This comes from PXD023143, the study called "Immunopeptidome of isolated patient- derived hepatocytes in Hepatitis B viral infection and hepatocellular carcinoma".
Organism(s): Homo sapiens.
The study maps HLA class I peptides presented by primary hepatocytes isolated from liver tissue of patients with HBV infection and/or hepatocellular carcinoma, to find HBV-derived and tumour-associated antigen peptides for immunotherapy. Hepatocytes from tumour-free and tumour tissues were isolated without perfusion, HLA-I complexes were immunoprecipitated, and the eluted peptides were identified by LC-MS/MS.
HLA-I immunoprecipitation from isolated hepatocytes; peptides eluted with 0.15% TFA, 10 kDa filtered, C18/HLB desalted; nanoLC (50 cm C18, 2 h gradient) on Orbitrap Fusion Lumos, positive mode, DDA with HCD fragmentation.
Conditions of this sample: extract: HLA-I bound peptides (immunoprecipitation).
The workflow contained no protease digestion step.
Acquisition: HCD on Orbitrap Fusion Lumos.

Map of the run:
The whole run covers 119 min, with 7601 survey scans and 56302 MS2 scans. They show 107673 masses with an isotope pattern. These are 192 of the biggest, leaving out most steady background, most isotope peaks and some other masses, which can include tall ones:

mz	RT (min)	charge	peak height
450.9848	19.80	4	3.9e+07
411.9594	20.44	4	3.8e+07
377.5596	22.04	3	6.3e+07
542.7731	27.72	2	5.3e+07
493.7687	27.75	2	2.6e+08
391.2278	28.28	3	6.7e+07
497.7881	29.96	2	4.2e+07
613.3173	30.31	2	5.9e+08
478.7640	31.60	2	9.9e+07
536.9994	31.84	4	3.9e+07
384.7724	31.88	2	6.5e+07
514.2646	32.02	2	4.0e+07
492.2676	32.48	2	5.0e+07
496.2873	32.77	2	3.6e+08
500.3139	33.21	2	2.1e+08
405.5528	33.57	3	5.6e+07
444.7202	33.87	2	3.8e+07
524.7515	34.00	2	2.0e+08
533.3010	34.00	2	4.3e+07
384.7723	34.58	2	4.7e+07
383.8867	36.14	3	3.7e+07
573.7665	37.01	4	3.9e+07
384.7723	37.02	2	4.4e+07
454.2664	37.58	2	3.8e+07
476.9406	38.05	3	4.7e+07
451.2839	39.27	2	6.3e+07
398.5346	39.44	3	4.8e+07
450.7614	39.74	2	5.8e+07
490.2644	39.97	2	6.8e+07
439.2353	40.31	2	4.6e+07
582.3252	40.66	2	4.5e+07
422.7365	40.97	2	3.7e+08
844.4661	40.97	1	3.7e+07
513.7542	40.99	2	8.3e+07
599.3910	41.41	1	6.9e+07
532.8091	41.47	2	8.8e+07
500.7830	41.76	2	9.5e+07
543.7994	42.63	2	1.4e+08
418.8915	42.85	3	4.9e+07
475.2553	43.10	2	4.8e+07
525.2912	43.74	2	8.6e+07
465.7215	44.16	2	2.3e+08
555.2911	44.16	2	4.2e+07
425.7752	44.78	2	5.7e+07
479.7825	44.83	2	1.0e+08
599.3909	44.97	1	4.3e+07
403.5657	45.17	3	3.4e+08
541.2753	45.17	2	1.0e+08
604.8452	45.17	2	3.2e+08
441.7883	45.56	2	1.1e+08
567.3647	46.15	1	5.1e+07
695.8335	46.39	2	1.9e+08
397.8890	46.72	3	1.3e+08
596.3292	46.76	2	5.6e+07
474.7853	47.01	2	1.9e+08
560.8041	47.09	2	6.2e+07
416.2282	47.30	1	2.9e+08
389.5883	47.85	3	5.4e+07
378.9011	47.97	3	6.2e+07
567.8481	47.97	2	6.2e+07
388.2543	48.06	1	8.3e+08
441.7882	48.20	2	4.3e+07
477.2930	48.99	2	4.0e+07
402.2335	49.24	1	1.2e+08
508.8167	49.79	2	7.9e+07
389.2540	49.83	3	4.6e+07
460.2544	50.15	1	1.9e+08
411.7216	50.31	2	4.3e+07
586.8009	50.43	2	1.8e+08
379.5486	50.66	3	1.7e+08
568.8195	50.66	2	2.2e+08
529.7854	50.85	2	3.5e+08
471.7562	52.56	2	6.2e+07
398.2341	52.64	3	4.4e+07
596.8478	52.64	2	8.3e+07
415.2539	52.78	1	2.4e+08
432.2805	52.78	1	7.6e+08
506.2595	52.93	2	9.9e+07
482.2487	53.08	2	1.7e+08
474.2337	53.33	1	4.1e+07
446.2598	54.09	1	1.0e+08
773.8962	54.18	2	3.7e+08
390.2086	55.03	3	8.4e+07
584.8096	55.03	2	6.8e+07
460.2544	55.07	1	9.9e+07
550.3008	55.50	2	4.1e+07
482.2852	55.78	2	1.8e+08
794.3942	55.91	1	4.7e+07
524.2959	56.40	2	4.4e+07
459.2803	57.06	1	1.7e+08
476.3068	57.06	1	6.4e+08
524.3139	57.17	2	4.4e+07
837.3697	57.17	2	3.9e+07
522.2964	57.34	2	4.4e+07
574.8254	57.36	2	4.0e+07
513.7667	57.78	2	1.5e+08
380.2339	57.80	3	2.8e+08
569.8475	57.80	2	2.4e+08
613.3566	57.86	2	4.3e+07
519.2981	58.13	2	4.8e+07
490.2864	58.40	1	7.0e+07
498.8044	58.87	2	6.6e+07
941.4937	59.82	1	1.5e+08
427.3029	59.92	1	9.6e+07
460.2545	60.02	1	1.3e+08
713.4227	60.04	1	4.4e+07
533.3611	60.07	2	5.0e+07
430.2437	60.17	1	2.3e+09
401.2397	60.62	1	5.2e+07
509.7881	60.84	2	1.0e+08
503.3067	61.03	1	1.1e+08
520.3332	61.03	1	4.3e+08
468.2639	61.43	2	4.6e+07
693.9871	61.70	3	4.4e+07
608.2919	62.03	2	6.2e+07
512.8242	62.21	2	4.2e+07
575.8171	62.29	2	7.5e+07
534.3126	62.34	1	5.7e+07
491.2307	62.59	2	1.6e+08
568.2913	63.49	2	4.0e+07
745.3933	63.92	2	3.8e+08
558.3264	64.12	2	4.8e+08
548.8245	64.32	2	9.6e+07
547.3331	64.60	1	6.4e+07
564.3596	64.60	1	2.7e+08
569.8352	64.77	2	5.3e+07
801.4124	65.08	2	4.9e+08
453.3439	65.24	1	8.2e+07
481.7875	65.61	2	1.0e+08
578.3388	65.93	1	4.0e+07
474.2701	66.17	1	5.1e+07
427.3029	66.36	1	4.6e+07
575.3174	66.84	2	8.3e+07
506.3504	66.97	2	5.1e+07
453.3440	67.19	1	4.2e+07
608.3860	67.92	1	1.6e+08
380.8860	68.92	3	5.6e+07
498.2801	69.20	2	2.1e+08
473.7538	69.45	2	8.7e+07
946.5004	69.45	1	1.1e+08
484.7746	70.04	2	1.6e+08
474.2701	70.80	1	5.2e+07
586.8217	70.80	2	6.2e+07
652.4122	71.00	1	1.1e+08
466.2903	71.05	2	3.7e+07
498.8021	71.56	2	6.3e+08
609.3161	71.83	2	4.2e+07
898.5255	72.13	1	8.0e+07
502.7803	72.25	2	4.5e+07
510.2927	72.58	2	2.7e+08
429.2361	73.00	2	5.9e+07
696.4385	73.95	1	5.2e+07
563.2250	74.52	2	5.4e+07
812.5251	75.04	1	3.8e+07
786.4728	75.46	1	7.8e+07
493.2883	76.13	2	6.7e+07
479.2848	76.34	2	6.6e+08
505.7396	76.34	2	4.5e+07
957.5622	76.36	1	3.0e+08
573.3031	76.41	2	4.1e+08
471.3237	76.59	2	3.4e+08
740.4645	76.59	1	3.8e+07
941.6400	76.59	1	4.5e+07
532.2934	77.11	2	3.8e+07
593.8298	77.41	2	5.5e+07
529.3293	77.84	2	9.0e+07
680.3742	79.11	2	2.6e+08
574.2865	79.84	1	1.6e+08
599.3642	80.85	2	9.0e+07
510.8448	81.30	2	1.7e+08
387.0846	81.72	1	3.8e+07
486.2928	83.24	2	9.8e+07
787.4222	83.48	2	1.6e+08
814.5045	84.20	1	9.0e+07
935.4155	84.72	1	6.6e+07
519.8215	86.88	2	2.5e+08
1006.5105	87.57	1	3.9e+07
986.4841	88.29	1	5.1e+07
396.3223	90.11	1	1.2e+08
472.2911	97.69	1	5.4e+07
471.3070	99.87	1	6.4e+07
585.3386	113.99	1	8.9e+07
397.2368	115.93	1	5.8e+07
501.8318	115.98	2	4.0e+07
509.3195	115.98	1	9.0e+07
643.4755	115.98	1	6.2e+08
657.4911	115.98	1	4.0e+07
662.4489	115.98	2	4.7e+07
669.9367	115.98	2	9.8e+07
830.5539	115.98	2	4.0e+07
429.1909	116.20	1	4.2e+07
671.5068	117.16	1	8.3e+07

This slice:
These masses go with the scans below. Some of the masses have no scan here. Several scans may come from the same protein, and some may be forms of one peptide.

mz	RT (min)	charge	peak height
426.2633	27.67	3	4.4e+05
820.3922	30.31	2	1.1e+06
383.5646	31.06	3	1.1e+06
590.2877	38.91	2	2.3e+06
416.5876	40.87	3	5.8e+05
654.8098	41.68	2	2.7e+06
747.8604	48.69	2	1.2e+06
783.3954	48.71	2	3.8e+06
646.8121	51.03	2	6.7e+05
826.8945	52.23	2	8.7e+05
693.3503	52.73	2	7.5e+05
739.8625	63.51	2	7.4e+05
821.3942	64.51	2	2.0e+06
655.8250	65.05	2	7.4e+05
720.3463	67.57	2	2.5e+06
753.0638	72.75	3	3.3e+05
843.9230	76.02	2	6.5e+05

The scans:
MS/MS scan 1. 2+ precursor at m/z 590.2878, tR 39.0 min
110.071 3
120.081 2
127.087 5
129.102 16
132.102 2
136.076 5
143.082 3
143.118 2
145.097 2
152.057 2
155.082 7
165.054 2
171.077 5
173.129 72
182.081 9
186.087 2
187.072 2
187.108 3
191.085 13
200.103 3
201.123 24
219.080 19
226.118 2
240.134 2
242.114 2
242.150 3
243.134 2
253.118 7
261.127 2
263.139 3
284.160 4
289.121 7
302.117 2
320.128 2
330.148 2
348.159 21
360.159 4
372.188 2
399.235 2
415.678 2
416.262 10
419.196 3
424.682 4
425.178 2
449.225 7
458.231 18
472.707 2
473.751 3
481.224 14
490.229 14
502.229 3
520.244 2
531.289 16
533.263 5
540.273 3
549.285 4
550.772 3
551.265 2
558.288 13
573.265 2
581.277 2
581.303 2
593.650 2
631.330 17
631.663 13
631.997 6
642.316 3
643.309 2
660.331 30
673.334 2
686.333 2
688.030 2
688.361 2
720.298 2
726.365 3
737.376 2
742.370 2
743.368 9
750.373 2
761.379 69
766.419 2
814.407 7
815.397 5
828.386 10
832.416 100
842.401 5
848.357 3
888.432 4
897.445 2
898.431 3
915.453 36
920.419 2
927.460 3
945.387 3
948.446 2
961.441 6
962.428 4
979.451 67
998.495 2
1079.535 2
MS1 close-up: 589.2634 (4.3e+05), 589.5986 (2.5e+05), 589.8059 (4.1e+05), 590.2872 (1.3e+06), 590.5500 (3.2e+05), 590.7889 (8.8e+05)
Proposed sequence: SIM(ox)ATEDRQL
Probability correct: 0.99
Source protein: Carbamoyl-phosphate synthase [ammonia], mitochondrial (CPS1, P31327)
Matched peaks: 132.102: y1; 416.262: y3; 531.289: y4; 660.331: y5; 761.379: y6; 832.416: y7; 979.451: y8; 490.229: y8²⁺; 201.123: b2; 348.159: b3; 419.196: b4; 520.244: b5; 920.419: b8; 242.150: y2-H2O; 243.134: y2-NH3; 399.235: y3-NH3; 642.316: y5-H2O; 643.309: y5-NH3; 743.368: y6-H2O; 372.188: y6-H2O²⁺; 814.407: y7-H2O; 815.397: y7-NH3; 915.453: y8-CH4SO; 961.441: y8-H2O; 962.428: y8-NH3; 458.231: y8-CH4SO²⁺; 481.224: y8-H2O²⁺; 284.160: b3-CH4SO; 330.148: b3-H2O; 502.229: b5-H2O; 173.129: a2; 558.288: parent-CH4SO²⁺; 581.277: parent-H2O²⁺; 191.085: internal-M(ox)A-CO; 219.080: internal-M(ox)A; 261.127: internal-IM(ox); 302.117: internal-M(ox)AT-H2O; 320.128: internal-M(ox)AT

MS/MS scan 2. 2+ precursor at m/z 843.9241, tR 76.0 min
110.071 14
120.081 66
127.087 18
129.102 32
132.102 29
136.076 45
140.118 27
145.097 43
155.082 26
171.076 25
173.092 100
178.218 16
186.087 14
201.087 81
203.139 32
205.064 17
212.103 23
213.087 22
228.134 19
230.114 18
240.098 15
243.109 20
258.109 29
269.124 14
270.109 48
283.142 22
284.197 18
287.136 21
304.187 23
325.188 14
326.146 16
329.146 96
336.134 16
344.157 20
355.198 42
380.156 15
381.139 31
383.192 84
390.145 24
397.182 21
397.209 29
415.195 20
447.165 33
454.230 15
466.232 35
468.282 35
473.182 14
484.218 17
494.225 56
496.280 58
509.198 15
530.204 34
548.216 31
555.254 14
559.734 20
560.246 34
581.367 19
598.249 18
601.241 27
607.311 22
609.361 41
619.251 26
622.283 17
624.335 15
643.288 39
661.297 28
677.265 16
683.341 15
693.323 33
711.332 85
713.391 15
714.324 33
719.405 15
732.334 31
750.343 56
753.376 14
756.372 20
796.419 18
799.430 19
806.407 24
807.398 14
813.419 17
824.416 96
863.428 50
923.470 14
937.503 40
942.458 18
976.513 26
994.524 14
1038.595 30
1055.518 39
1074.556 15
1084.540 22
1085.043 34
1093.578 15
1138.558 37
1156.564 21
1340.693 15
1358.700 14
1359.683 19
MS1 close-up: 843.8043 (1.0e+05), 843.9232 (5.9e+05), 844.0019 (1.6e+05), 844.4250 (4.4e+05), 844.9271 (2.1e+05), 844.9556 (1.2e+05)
Proposed sequence: AEQPDGLILGM(ox)GGQTAL
Probability correct: 0.99
Source protein: Carbamoyl-phosphate synthase [ammonia], mitochondrial (CPS1, P31327)
Matched peaks: 132.102: y1; 203.139: y2; 304.187: y3; 693.323: y7; 750.343: y8; 863.428: y9; 976.513: y10; 1358.700: y14; 201.087: b2; 329.146: b3; 598.249: b6; 711.332: b7; 824.416: b8; 937.503: b9; 994.524: b10; 732.334: y8-H2O; 799.430: y9-CH4SO; 1340.693: y14-H2O; 806.407: b8-H2O; 173.092: a2; 683.341: a7; 796.419: a8; 243.109: internal-GGQ; 269.124: internal-GQT-H2O; 270.109: internal-PDG; 284.197: internal-GLI; 287.136: internal-GQT; 344.157: internal-GGQT; 383.192: internal-PDGL; 390.145: internal-M(ox)GGQ; 496.280: internal-PDGLI; 609.361: internal-PDGLIL

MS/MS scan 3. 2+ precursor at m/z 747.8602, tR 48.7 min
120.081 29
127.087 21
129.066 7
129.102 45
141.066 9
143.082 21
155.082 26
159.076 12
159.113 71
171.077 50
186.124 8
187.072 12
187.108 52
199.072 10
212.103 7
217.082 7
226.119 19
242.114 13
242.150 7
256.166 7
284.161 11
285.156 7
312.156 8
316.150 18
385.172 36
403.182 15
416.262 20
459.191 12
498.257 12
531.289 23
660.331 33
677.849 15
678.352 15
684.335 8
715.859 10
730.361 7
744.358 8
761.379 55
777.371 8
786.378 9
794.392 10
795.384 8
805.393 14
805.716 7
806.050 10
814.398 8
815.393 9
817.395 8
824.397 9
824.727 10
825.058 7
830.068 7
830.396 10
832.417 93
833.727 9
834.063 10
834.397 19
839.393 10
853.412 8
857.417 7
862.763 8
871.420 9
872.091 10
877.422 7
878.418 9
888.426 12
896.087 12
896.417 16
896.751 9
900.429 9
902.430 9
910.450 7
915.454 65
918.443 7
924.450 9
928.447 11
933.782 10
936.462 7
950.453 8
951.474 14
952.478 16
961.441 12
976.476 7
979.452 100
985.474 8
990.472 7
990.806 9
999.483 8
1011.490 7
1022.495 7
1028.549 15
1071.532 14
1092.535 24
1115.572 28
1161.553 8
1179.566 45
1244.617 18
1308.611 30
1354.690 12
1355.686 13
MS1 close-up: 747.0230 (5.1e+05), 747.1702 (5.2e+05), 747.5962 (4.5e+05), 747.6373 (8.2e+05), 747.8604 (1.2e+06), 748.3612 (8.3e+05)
Compared with scan 1, the neutral mass is about 315.14 Da heavier. The peaks in common include scan 1's y3, y4, y5, y6, y7 and y8.
Proposed sequence: SVESIM(ox)ATEDRQL
Probability correct: 0.99
Source protein: Carbamoyl-phosphate synthase [ammonia], mitochondrial (CPS1, P31327)
Matched peaks: 416.262: y3; 531.289: y4; 660.331: y5; 761.379: y6; 832.417: y7; 979.452: y8; 1092.535: y9; 1179.566: y10; 1308.611: y11; 187.108: b2; 316.150: b3; 403.182: b4; 242.150: y2-H2O; 744.358: y6-NH3; 814.398: y7-H2O; 815.393: y7-NH3; 915.454: y8-CH4SO; 961.441: y8-H2O; 1115.572: y10-CH4SO; 1161.553: y10-H2O; 1244.617: y11-CH4SO; 385.172: b4-H2O; 498.257: b5-H2O; 900.429: b9-CH4SO; 159.113: a2; 715.859: parent-CH4SO²⁺; 199.072: internal-ES-H2O; 217.082: internal-ES

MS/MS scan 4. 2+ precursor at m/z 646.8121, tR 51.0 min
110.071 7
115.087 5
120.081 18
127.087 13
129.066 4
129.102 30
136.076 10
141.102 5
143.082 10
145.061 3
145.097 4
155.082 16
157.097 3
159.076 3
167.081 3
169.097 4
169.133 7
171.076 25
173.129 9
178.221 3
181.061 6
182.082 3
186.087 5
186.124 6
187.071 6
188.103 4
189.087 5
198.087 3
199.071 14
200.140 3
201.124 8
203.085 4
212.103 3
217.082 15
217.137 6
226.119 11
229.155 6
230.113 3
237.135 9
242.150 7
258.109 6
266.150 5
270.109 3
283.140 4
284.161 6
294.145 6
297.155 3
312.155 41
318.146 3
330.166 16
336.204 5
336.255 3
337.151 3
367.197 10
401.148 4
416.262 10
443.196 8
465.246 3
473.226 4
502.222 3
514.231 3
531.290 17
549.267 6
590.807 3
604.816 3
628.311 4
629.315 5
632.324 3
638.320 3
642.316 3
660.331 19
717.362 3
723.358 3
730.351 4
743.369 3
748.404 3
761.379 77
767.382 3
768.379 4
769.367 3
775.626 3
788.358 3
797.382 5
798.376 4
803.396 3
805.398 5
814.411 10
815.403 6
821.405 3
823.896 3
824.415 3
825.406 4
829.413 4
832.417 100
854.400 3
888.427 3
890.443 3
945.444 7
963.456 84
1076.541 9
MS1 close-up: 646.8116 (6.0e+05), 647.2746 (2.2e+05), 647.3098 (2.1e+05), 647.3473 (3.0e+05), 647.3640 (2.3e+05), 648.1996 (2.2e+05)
Against scan 1, this peptide measures about 113.05 Da heavier. Recurring here: that scan's y3, y4, y5, y6 and y7.
Proposed sequence: ESIMATEDRQL
Probability correct: 0.99
Source protein: Carbamoyl-phosphate synthase [ammonia], mitochondrial (CPS1, P31327)
Matched peaks: 416.262: y3; 531.290: y4; 660.331: y5; 761.379: y6; 832.417: y7; 963.456: y8; 1076.541: y9; 217.082: b2; 330.166: b3; 242.150: y2-H2O; 642.316: y5-H2O; 743.369: y6-H2O; 814.411: y7-H2O; 945.444: y8-H2O; 473.226: y8-H2O²⁺; 199.071: b2-H2O; 312.155: b3-H2O; 443.196: b4-H2O; 514.231: b5-H2O; 189.087: a2; 173.129: internal-SI-CO; 201.124: internal-SI; 203.085: internal-MA; 502.222: internal-TEDR

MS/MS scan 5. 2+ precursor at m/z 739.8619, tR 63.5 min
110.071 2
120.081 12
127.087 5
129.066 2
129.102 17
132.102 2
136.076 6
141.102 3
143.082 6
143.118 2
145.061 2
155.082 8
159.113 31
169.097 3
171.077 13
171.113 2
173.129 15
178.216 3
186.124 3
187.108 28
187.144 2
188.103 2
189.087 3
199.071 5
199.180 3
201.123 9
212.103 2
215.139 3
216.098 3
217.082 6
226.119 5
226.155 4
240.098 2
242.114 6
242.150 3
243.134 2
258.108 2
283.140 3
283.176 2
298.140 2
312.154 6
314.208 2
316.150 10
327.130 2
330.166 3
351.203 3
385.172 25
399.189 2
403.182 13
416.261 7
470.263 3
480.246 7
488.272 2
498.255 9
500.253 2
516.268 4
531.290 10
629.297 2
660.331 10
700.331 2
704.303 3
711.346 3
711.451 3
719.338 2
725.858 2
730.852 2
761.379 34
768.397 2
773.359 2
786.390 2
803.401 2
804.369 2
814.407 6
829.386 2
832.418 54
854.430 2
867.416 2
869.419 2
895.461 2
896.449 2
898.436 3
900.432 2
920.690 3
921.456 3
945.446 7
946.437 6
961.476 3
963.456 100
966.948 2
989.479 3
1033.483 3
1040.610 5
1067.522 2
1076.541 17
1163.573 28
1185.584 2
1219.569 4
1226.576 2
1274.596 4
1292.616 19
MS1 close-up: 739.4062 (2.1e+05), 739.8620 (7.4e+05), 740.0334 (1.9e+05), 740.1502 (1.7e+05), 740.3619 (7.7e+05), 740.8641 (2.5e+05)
Against scan 3, the neutral mass is about 16.00 Da lighter. Shared peaks include that scan's b2, b3, b4, y3, y4, y5, y6 and y7. Shifted by that mass: scan 3's y8 to 963.456, y9 to 1076.541, y10 to 1163.573, y11 to 1292.616.
Proposed sequence: SVESIMATEDRQL
Probability correct: 0.99
Source protein: Carbamoyl-phosphate synthase [ammonia], mitochondrial (CPS1, P31327)
Matched peaks: 132.102: y1; 416.261: y3; 531.290: y4; 660.331: y5; 761.379: y6; 832.418: y7; 963.456: y8; 1076.541: y9; 1163.573: y10; 1292.616: y11; 187.108: b2; 316.150: b3; 403.182: b4; 516.268: b5; 1219.569: b11; 242.150: y2-H2O; 243.134: y2-NH3; 814.407: y7-H2O; 945.446: y8-H2O; 946.437: y8-NH3; 1274.596: y11-H2O; 169.097: b2-H2O; 298.140: b3-H2O; 385.172: b4-H2O; 498.255: b5-H2O; 629.297: b6-H2O; 700.331: b7-H2O; 159.113: a2; 488.272: a5; 730.852: parent-H2O²⁺; 173.129: internal-SI-CO; 189.087: internal-ES-CO; 199.071: internal-ES-H2O; 201.123: internal-SI; 217.082: internal-ES; 312.154: internal-ESI-H2O; 330.166: internal-ESI

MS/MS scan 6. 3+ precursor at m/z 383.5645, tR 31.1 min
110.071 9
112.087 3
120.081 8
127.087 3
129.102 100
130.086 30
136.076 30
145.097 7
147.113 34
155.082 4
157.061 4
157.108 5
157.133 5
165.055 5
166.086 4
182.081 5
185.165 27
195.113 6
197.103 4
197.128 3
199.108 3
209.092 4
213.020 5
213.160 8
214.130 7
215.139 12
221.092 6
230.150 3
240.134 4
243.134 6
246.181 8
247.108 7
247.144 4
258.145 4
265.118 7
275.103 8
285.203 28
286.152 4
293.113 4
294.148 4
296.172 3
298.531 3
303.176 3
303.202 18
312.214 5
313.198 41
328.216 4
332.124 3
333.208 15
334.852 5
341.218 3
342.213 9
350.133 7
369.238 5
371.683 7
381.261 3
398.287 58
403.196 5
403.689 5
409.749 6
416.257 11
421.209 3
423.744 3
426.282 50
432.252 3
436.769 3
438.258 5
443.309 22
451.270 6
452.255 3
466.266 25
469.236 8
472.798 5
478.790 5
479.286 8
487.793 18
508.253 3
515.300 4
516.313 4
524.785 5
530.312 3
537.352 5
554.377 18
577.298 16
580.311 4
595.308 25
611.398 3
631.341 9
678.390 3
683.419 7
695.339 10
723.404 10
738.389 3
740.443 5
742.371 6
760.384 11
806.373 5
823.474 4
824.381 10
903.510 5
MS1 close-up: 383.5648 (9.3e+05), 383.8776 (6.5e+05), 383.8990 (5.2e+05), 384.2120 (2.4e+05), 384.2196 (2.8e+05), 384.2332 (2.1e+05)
Proposed sequence: RGVLKEYGVK
Probability correct: 0.99
Source protein: Carbamoyl-phosphate synthase [ammonia], mitochondrial (CPS1, P31327)
Matched peaks: 147.113: y1; 246.181: y2; 303.202: y3; 466.266: y4; 595.308: y5; 723.404: y6; 214.130: b2; 313.198: b3; 426.282: b4; 554.377: b5; 683.419: b6; 342.213: b6²⁺; 423.744: b7²⁺; 903.510: b8; 452.255: b8²⁺; 129.102: y1-H2O; 130.086: y1-NH3; 577.298: y5-H2O; 197.103: b2-NH3; 296.172: b3-NH3; 537.352: b5-NH3; 333.208: b6-H2O²⁺; 285.203: a3; 398.287: a4; 185.165: internal-VL-CO; 213.160: internal-VL; 221.092: internal-YG; 230.150: internal-KE-CO; 240.134: internal-KE-H2O; 258.145: internal-KE; 265.118: internal-EY-CO; 275.103: internal-EY-H2O; 293.113: internal-EY; 332.124: internal-EYG-H2O; 350.133: internal-EYG; 403.196: internal-KEY-H2O; 421.209: internal-KEY; 112.087: immonium R-NH3; 136.076: immonium Y

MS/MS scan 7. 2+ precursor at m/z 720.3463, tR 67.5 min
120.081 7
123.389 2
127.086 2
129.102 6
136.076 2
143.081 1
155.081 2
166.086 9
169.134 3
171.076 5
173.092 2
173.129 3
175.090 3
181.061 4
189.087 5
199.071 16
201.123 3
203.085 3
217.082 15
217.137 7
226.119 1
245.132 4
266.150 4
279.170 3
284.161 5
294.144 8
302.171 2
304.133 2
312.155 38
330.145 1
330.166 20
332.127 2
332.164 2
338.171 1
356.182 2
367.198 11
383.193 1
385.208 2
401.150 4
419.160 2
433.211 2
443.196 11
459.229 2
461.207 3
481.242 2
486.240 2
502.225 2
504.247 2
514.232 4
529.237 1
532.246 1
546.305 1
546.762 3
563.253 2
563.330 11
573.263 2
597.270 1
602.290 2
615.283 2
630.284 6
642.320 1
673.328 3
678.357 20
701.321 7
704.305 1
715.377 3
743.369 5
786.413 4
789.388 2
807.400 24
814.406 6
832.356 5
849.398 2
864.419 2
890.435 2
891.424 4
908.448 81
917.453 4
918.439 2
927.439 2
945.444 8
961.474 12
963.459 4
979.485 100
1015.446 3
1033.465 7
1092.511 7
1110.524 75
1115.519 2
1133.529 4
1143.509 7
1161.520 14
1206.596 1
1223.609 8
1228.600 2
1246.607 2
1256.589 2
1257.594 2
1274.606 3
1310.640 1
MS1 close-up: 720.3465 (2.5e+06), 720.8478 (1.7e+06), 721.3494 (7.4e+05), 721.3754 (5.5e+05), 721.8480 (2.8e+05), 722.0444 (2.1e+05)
Relative to scan 4, this peptide measures about 147.07 Da heavier. The peaks in common include that scan's b2 and b3. Moved by the same mass: scan 4's y3 to 563.330 (y4 here), y4 to 678.357 (y5 here), y5 to 807.400 (y6 here), y6 to 908.448 (y7 here), y7 to 979.485 (y8 here).
Proposed sequence: ESIMATEDRQLF
Probability correct: 0.99
Source protein: Carbamoyl-phosphate synthase [ammonia], mitochondrial (CPS1, P31327)
Matched peaks: 166.086: y1; 279.170: y2; 563.330: y4; 678.357: y5; 807.400: y6; 908.448: y7; 979.485: y8; 1110.524: y9; 1223.609: y10; 1310.640: y11; 217.082: b2; 330.166: b3; 461.207: b4; 532.246: b5; 1033.465: b9; 1161.520: b10; 1274.606: b11; 546.305: y4-NH3; 789.388: y6-H2O; 890.435: y7-H2O; 891.424: y7-NH3; 961.474: y8-H2O; 481.242: y8-H2O²⁺; 1092.511: y9-H2O; 546.762: y9-H2O²⁺; 199.071: b2-H2O; 312.155: b3-H2O; 443.196: b4-H2O; 514.232: b5-H2O; 615.283: b6-H2O; 1015.446: b9-H2O; 1143.509: b10-H2O; 1256.589: b11-H2O; 189.087: a2; 302.171: a3; 433.211: a4; 504.247: a5; 1133.529: a10; 1246.607: a11; 155.081: internal-AT-H2O; 173.092: internal-AT; 173.129: internal-SI-CO; 175.090: internal-MA-CO; 201.123: internal-SI; 203.085: internal-MA; 217.137: internal-IM-CO; 245.132: internal-IM; 304.133: internal-MAT; 332.164: internal-SIM; 502.225: internal-TEDR; 529.237: internal-EDRQ; 120.081: immonium F; 1257.594: b11-H2O+i

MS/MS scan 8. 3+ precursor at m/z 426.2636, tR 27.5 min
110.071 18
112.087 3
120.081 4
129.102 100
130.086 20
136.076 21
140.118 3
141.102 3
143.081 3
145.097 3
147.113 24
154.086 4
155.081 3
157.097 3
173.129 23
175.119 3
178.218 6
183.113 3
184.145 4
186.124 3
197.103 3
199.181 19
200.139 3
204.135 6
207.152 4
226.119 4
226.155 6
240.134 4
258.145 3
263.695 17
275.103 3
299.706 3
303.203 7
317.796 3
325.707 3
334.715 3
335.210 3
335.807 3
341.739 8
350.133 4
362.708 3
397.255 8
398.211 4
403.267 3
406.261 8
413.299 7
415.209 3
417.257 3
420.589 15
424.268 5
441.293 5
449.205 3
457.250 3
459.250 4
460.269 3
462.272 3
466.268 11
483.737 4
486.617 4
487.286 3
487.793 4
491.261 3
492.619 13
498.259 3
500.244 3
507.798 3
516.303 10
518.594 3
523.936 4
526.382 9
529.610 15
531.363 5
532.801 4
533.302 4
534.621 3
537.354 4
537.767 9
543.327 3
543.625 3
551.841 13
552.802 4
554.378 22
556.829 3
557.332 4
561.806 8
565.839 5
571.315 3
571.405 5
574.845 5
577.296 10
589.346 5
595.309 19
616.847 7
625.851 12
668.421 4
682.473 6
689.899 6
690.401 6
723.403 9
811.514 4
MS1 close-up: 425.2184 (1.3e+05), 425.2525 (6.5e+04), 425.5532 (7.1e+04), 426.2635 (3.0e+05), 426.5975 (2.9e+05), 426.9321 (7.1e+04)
Against scan 6, the neutral mass is about 128.10 Da heavier. The peaks in common include scan 6's y1, y3, y4, y5 and y6. Moved by the same mass, divided by the ion's charge: scan 6's b3 to 441.293 (b4 here), b4 to 554.378 (b5 here), b5 to 682.473 (b6 here), b6 to 811.514 (b7 here), b6²⁺ to 406.261 (b7²⁺ here).
Proposed sequence: KRGVLKEYGVK
Probability correct: 0.98
Source protein: Carbamoyl-phosphate synthase [ammonia], mitochondrial (CPS1, P31327)
Matched peaks: 147.113: y1; 303.203: y3; 466.268: y4; 595.309: y5; 723.403: y6; 574.845: y10²⁺; 441.293: b4; 554.378: b5; 682.473: b6; 341.739: b6²⁺; 811.514: b7; 406.261: b7²⁺; 487.793: b8²⁺; 516.303: b9²⁺; 565.839: b10²⁺; 129.102: y1-H2O; 130.086: y1-NH3; 577.296: y5-H2O; 424.268: b4-NH3; 537.354: b5-NH3; 397.255: b7-H2O²⁺; 556.829: b10-H2O²⁺; 413.299: a4; 526.382: a5; 420.589: parent-NH3³⁺; 350.133: internal-EYG; 449.205: internal-EYGV; 112.087: immonium R-NH3; 136.076: immonium Y; 557.332: b10-H2O²⁺+i

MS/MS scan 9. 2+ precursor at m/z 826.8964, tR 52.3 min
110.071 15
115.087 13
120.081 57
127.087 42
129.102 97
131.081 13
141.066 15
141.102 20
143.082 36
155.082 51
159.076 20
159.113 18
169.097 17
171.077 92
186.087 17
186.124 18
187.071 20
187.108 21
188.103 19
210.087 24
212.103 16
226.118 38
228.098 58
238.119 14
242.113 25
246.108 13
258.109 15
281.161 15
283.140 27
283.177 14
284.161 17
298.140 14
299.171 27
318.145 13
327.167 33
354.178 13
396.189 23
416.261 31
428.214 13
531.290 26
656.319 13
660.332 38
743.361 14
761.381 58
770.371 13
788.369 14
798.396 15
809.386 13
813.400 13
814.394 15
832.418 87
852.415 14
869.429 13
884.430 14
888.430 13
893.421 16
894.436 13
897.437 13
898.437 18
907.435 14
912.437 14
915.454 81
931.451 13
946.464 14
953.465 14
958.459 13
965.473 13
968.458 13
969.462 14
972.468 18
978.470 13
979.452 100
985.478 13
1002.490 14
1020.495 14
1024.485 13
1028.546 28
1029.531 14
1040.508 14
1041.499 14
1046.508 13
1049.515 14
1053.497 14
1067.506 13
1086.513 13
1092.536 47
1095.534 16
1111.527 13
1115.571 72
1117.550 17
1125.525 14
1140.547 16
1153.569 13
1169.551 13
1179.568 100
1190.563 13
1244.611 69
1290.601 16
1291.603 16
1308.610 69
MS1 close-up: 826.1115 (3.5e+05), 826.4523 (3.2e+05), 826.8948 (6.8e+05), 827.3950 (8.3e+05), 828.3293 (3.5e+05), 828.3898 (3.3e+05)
Against scan 3, the neutral mass is about 158.07 Da heavier. Recurring here: scan 3's y4, y5, y6, y7, y8, y9, y10 and y11.
Proposed sequence: GTSVESIM(ox)ATEDRQL
Probability correct: 0.99
Source protein: Carbamoyl-phosphate synthase [ammonia], mitochondrial (CPS1, P31327)
Matched peaks: 416.261: y3; 531.290: y4; 660.332: y5; 761.381: y6; 832.418: y7; 979.452: y8; 1092.536: y9; 1179.568: y10; 1308.610: y11; 159.076: b2; 246.108: b3; 743.361: y6-H2O; 915.454: y8-CH4SO; 1115.571: y10-CH4SO; 1244.611: y11-CH4SO; 1290.601: y11-H2O; 141.066: b2-H2O; 228.098: b3-H2O; 327.167: b4-H2O; 656.319: b7-H2O; 131.081: a2; 1291.603: y11-H2O+i

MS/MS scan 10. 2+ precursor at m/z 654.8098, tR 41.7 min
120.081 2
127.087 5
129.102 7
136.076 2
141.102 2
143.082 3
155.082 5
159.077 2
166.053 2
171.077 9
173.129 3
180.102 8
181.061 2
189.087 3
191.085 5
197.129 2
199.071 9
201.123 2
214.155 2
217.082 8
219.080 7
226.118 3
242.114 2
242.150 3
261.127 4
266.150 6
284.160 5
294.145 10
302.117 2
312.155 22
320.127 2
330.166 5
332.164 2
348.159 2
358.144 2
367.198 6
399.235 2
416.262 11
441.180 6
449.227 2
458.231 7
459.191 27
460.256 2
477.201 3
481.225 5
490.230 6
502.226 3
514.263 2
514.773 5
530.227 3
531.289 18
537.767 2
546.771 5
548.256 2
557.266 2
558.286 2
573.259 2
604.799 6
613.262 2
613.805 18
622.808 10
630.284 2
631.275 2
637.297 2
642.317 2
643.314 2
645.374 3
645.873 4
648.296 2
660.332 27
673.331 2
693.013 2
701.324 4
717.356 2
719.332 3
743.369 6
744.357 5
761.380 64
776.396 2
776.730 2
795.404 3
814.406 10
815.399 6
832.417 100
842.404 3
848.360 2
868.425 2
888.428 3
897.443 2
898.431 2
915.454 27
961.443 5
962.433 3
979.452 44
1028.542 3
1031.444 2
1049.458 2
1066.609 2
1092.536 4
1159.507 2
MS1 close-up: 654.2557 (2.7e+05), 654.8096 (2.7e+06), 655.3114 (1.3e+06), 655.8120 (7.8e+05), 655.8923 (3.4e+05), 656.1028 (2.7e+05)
Compared with scan 4, this peptide measures about 16.00 Da heavier. The peaks in common include scan 4's b2, b3, y3, y4, y5, y6 and y7. Shifted by that mass: scan 4's y8 to 979.452, y9 to 1092.536.
Proposed sequence: ESIM(ox)ATEDRQL
Probability correct: 0.99
Source protein: Carbamoyl-phosphate synthase [ammonia], mitochondrial (CPS1, P31327)
Matched peaks: 416.262: y3; 531.289: y4; 660.332: y5; 761.380: y6; 832.417: y7; 979.452: y8; 490.230: y8²⁺; 1092.536: y9; 546.771: y9²⁺; 217.082: b2; 330.166: b3; 477.201: b4; 1049.458: b9; 242.150: y2-H2O; 399.235: y3-NH3; 514.263: y4-NH3; 642.317: y5-H2O; 743.369: y6-H2O; 744.357: y6-NH3; 814.406: y7-H2O; 915.454: y8-CH4SO; 961.443: y8-H2O; 962.433: y8-NH3; 458.231: y8-CH4SO²⁺; 481.225: y8-H2O²⁺; 1028.542: y9-CH4SO; 514.773: y9-CH4SO²⁺; 537.767: y9-H2O²⁺; 199.071: b2-H2O; 312.155: b3-H2O; 459.191: b4-H2O; 530.227: b5-H2O; 631.275: b6-H2O; 1031.444: b9-H2O; 1159.507: b10-H2O; 189.087: a2; 622.808: parent-CH4SO²⁺; 173.129: internal-SI-CO; 191.085: internal-M(ox)A-CO; 201.123: internal-SI; 219.080: internal-M(ox)A; 261.127: internal-IM(ox); 302.117: internal-M(ox)AT-H2O; 320.127: internal-M(ox)AT; 332.164: internal-IM(ox)A; 348.159: internal-SIM(ox); 502.226: internal-TEDR

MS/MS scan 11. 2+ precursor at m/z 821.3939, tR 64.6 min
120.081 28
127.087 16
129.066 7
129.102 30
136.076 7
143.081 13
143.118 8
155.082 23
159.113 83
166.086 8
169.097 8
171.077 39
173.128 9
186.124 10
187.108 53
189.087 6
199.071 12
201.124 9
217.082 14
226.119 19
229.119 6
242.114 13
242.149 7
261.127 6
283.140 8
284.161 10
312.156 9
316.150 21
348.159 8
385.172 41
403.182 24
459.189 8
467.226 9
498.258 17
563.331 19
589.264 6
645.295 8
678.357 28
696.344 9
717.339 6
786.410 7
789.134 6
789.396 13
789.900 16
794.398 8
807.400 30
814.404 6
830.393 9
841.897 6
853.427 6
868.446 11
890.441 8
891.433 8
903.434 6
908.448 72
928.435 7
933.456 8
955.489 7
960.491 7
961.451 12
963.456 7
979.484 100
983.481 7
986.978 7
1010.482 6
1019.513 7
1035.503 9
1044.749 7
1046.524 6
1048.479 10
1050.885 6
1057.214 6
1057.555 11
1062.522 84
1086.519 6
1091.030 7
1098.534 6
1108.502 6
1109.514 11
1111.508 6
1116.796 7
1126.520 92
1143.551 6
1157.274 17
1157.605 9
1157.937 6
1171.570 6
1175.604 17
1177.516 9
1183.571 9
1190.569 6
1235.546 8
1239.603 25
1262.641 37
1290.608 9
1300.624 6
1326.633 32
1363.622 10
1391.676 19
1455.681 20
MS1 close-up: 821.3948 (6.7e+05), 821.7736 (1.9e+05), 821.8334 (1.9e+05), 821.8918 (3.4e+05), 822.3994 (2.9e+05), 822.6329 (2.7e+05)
Relative to scan 3, the neutral mass is about 147.07 Da heavier. The peaks in common include scan 3's b2, b3 and b4. Shifted by that mass: scan 3's y3 to 563.331 (y4 here), y4 to 678.357 (y5 here), y5 to 807.400 (y6 here), y6 to 908.448 (y7 here), y7 to 979.484 (y8 here).
Proposed sequence: SVESIM(ox)ATEDRQLF
Probability correct: 0.99
Source protein: Carbamoyl-phosphate synthase [ammonia], mitochondrial (CPS1, P31327)
Matched peaks: 166.086: y1; 563.331: y4; 678.357: y5; 807.400: y6; 908.448: y7; 979.484: y8; 1126.520: y9; 1239.603: y10; 1326.633: y11; 1455.681: y12; 187.108: b2; 316.150: b3; 403.182: b4; 1235.546: b11; 1363.622: b12; 789.396: y6-H2O; 890.441: y7-H2O; 1062.522: y9-CH4SO; 1108.502: y9-H2O; 1175.604: y10-CH4SO; 1262.641: y11-CH4SO; 1391.676: y12-CH4SO; 169.097: b2-H2O; 385.172: b4-H2O; 498.258: b5-H2O; 645.295: b6-H2O; 159.113: a2; 173.128: internal-SI-CO; 189.087: internal-ES-CO; 199.071: internal-ES-H2O; 201.124: internal-SI; 217.082: internal-ES; 229.119: internal-VE; 242.149: internal-QL; 261.127: internal-IM(ox); 348.159: internal-SIM(ox); 120.081: immonium F

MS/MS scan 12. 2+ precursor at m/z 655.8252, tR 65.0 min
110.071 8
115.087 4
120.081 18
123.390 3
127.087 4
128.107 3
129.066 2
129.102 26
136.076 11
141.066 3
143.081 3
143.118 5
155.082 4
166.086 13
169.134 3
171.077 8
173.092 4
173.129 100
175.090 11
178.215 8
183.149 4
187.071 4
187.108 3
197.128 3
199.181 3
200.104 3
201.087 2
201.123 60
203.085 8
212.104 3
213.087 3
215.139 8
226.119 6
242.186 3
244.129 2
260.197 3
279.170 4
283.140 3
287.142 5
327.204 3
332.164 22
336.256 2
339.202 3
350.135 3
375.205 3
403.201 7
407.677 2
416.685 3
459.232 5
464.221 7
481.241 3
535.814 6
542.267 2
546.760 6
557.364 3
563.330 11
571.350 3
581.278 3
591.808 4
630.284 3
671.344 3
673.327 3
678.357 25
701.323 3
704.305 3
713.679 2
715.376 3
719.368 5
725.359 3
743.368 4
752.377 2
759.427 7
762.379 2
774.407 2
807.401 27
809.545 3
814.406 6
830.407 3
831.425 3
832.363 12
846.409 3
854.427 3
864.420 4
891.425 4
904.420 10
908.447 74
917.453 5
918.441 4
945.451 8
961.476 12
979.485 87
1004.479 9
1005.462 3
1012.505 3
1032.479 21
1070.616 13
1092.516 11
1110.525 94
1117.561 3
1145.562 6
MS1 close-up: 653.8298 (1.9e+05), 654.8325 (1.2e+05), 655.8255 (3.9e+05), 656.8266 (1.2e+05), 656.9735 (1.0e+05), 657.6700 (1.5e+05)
Compared with scan 7, this peptide measures about 129.04 Da lighter. The peaks in common include that scan's y1, y2, y4, y5, y6, y7, y8 and y9. Moved by the same mass: that scan's b3 to 201.123 (b2 here), b4 to 332.164 (b3 here), b5 to 403.201 (b4 here), b9 to 904.420 (b8 here), b10 to 1032.479 (b9 here).
Proposed sequence: SIMATEDRQLF
Probability correct: 0.99
Source protein: Carbamoyl-phosphate synthase [ammonia], mitochondrial (CPS1, P31327)
Matched peaks: 166.086: y1; 279.170: y2; 563.330: y4; 678.357: y5; 807.401: y6; 908.447: y7; 979.485: y8; 1110.525: y9; 201.123: b2; 332.164: b3; 403.201: b4; 904.420: b8; 1032.479: b9; 1145.562: b10; 891.425: y7-NH3; 961.476: y8-H2O; 481.241: y8-H2O²⁺; 1092.516: y9-H2O; 546.760: y9-H2O²⁺; 173.129: a2; 375.205: a4; 1004.479: a9; 1117.561: a10; 155.082: internal-AT-H2O; 173.092: internal-AT; 175.090: internal-MA-CO; 203.085: internal-MA; 120.081: immonium F

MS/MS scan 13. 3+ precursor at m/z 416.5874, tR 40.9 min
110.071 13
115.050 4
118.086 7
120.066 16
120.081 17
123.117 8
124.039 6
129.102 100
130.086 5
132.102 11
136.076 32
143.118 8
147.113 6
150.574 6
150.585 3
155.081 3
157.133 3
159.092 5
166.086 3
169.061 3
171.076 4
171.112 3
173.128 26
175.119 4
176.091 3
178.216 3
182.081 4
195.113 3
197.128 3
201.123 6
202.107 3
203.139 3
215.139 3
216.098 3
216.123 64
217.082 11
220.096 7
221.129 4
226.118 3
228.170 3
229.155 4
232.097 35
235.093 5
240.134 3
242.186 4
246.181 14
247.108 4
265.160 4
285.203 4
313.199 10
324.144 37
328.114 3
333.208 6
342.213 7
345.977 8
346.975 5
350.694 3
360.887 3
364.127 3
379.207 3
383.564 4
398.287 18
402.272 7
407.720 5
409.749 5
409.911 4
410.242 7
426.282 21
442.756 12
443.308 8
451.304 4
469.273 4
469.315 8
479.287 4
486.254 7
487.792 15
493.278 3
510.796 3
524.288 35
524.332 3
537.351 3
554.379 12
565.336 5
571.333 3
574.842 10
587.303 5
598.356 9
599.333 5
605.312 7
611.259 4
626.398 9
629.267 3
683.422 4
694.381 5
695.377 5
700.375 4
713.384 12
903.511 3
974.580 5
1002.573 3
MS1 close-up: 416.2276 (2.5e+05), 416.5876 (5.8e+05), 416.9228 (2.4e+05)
Relative to scan 6, the neutral mass is about 99.07 Da heavier. Shared peaks include scan 6's b3, b4, b5, b6, b6²⁺ and b8. Shifted by that mass: scan 6's y1 to 246.181 (y2 here), y3 to 402.272 (y4 here), y4 to 565.336 (y5 here), y5 to 694.381 (y6 here).
Proposed sequence: RGVLKEYGVKV
Probability correct: 0.99
Source protein: Carbamoyl-phosphate synthase [ammonia], mitochondrial (CPS1, P31327)
Matched peaks: 118.086: y1; 246.181: y2; 173.128: y3²⁺; 402.272: y4; 565.336: y5; 694.381: y6; 313.199: b3; 426.282: b4; 554.379: b5; 683.422: b6; 342.213: b6²⁺; 903.511: b8; 1002.573: b9; 228.170: y2-H2O; 229.155: y2-NH3; 537.351: b5-NH3; 333.208: b6-H2O²⁺; 493.278: b9-NH3²⁺; 285.203: a3; 398.287: a4; 974.580: a9; 136.076: immonium Y

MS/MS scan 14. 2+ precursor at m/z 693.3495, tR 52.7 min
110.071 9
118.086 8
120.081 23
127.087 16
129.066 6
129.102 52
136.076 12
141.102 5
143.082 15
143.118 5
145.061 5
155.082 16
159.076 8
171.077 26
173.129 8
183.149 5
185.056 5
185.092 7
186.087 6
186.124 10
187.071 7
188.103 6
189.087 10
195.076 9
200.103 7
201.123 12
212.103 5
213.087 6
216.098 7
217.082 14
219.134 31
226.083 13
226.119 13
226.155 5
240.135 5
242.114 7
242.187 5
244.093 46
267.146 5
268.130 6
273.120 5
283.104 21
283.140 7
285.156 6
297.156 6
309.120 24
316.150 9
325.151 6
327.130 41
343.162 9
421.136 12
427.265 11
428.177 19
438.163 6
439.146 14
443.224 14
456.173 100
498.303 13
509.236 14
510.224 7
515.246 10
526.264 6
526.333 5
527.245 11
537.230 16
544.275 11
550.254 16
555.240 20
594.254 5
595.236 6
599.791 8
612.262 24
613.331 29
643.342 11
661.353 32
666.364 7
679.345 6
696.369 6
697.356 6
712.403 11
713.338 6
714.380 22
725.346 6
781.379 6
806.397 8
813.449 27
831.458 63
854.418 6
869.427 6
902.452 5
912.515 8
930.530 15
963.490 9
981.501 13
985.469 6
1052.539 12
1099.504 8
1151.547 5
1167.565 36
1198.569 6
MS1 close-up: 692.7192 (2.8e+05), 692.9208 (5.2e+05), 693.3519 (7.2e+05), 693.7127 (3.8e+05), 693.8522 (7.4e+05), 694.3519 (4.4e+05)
Proposed sequence: (pyro)-QTNEVGLKQADTV
Probability correct: 0.99
Source protein: Carbamoyl-phosphate synthase [ammonia], mitochondrial (CPS1, P31327)
Matched peaks: 118.086: y1; 219.134: y2; 661.353: y6; 831.458: y8; 930.530: y9; 213.087: b2; 327.130: b3; 456.173: b4; 555.240: b5; 612.262: b6; 725.346: b7; 981.501: b9; 1052.539: b10; 1167.565: b11; 201.123: y2-H2O; 316.150: y3-H2O; 515.246: y5-H2O; 643.342: y6-H2O; 813.449: y8-H2O; 912.515: y9-H2O; 195.076: b2-H2O; 309.120: b3-H2O; 438.163: b4-H2O; 439.146: b4-NH3; 537.230: b5-H2O; 594.254: b6-H2O; 595.236: b6-NH3; 963.490: b9-H2O; 185.092: a2; 428.177: a4; 527.245: a5; 697.356: a7; 159.076: internal-AD-CO; 187.071: internal-AD; 188.103: internal-TN-CO; 189.087: internal-DT-CO; 200.103: internal-QA; 216.098: internal-TN; 217.082: internal-DT; 226.083: internal-NE-H2O; 242.187: internal-LK; 244.093: internal-NE; 325.151: internal-NEV-H2O; 343.162: internal-NEV; 427.265: internal-GLKQ; 443.224: internal-KQAD

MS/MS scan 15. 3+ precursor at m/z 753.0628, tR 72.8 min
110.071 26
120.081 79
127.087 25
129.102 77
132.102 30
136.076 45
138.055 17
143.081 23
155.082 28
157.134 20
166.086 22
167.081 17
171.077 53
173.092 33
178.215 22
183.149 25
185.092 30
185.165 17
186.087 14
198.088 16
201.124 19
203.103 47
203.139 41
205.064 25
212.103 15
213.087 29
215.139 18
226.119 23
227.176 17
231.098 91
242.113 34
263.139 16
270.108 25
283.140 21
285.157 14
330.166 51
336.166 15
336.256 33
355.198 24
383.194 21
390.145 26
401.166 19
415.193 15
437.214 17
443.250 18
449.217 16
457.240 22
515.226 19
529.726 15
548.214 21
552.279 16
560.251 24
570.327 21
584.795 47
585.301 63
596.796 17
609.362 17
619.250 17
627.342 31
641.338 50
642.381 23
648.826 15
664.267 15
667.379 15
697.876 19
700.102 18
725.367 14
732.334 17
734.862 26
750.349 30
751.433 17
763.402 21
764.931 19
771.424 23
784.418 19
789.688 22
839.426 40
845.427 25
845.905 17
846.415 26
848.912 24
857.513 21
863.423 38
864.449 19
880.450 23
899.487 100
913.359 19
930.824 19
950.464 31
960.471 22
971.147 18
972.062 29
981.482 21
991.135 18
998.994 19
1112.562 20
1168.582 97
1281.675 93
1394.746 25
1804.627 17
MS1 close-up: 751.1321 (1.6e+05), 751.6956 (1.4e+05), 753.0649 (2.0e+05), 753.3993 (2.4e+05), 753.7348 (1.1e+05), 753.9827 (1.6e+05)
Against scan 2, this peptide measures about 570.33 Da heavier. The peaks in common include that scan's y1, y2, y8 and y9. Moved by the same mass: scan 2's b2 to 771.424 (b7 here), b3 to 899.487 (b8 here), b6 to 1168.582 (b11 here), b7 to 1281.675 (b12 here), b8 to 1394.746 (b13 here).
Proposed sequence: TEVIKAEQPDGLILGM(ox)GGQTAL
Probability correct: 0.99
Source protein: Carbamoyl-phosphate synthase [ammonia], mitochondrial (CPS1, P31327)
Matched peaks: 132.102: y1; 203.139: y2; 750.349: y8; 863.423: y9; 231.098: b2; 330.166: b3; 443.250: b4; 642.381: b6; 771.424: b7; 899.487: b8; 1168.582: b11; 584.795: b11²⁺; 1281.675: b12; 641.338: b12²⁺; 1394.746: b13; 697.876: b13²⁺; 732.334: y8-H2O; 845.427: y9-H2O; 213.087: b2-H2O; 203.103: a2; 270.108: internal-PDG; 383.194: internal-PDGL; 390.145: internal-M(ox)GGQ; 457.240: internal-KAEQ; 609.362: internal-PDGLIL; 585.301: b11²⁺+i

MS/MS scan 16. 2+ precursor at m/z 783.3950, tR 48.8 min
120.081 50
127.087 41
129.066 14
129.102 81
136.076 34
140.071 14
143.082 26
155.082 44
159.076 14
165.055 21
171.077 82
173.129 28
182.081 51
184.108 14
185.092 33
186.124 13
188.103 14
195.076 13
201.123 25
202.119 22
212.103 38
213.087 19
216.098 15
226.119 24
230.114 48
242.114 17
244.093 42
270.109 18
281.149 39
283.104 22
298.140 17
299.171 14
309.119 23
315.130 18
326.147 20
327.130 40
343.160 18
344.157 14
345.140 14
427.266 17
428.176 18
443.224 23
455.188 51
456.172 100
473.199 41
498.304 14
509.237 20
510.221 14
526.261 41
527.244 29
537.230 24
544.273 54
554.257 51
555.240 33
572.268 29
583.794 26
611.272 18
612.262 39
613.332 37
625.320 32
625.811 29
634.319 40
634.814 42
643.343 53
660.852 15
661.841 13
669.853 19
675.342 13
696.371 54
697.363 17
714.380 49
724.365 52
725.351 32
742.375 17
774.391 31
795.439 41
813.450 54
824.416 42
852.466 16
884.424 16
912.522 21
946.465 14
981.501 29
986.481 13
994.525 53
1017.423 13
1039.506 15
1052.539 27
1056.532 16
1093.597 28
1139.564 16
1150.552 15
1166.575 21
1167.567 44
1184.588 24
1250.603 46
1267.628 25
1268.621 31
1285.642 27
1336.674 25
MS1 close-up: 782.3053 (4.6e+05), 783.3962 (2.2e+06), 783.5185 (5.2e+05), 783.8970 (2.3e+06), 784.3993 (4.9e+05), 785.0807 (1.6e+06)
Proposed sequence: QTNEVGLKQADTVY
Probability correct: 0.99
Source protein: Carbamoyl-phosphate synthase [ammonia], mitochondrial (CPS1, P31327)
Matched peaks: 182.081: y1; 281.149: y2; 824.416: y7; 994.525: y9; 1093.597: y10; 1336.674: y12; 230.114: b2; 344.157: b3; 473.199: b4; 572.268: b5; 742.375: b7; 1184.588: b11; 1285.642: b12; 212.103: b2-H2O; 213.087: b2-NH3; 326.147: b3-H2O; 327.130: b3-NH3; 455.188: b4-H2O; 456.172: b4-NH3; 554.257: b5-H2O; 555.240: b5-NH3; 612.262: b6-NH3; 724.365: b7-H2O; 725.351: b7-NH3; 852.466: b8-H2O; 981.501: b9-NH3; 1052.539: b10-NH3; 1166.575: b11-H2O; 1167.567: b11-NH3; 583.794: b11-H2O²⁺; 1267.628: b12-H2O; 1268.621: b12-NH3; 634.319: b12-H2O²⁺; 634.814: b12-NH3²⁺; 202.119: a2; 544.273: a5; 714.380: a7; 774.391: parent-H2O²⁺; 173.129: internal-TV-CO; 188.103: internal-TN-CO; 201.123: internal-TV; 216.098: internal-TN; 244.093: internal-NE; 315.130: internal-QAD; 343.160: internal-NEV; 345.140: internal-TNE; 427.266: internal-GLKQ; 443.224: internal-KQAD; 136.076: immonium Y

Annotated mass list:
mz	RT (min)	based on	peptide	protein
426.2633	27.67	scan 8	KRGVLKEYGVK	CPS1
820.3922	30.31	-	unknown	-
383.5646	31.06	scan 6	RGVLKEYGVK	CPS1
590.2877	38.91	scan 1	SIM(ox)ATEDRQL	CPS1
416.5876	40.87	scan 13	RGVLKEYGVKV	CPS1
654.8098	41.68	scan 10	ESIM(ox)ATEDRQL	CPS1
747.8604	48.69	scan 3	SVESIM(ox)ATEDRQL	CPS1
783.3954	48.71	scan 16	QTNEVGLKQADTVY	CPS1
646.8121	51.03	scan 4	ESIMATEDRQL	CPS1
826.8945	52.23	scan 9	GTSVESIM(ox)ATEDRQL	CPS1
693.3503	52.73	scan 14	(pyro)-QTNEVGLKQADTV	CPS1
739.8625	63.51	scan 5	SVESIMATEDRQL	CPS1
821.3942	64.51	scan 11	SVESIM(ox)ATEDRQLF	CPS1
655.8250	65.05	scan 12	SIMATEDRQLF	CPS1
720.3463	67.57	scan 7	ESIMATEDRQLF	CPS1
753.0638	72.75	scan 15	TEVIKAEQPDGLILGM(ox)GGQTAL	CPS1
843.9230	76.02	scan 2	AEQPDGLILGM(ox)GGQTAL	CPS1

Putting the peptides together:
- Scans 1, 2, 3, 4, 5, 6, 7, 8, 9, 10, 11, 12, 13, 14, 15 and 16: 14 peptides of Carbamoyl-phosphate synthase [ammonia], mitochondrial (CPS1, P31327). These scans cover residues 470-483, 493-514, 522-533 and 535-550 of its 1500 residues.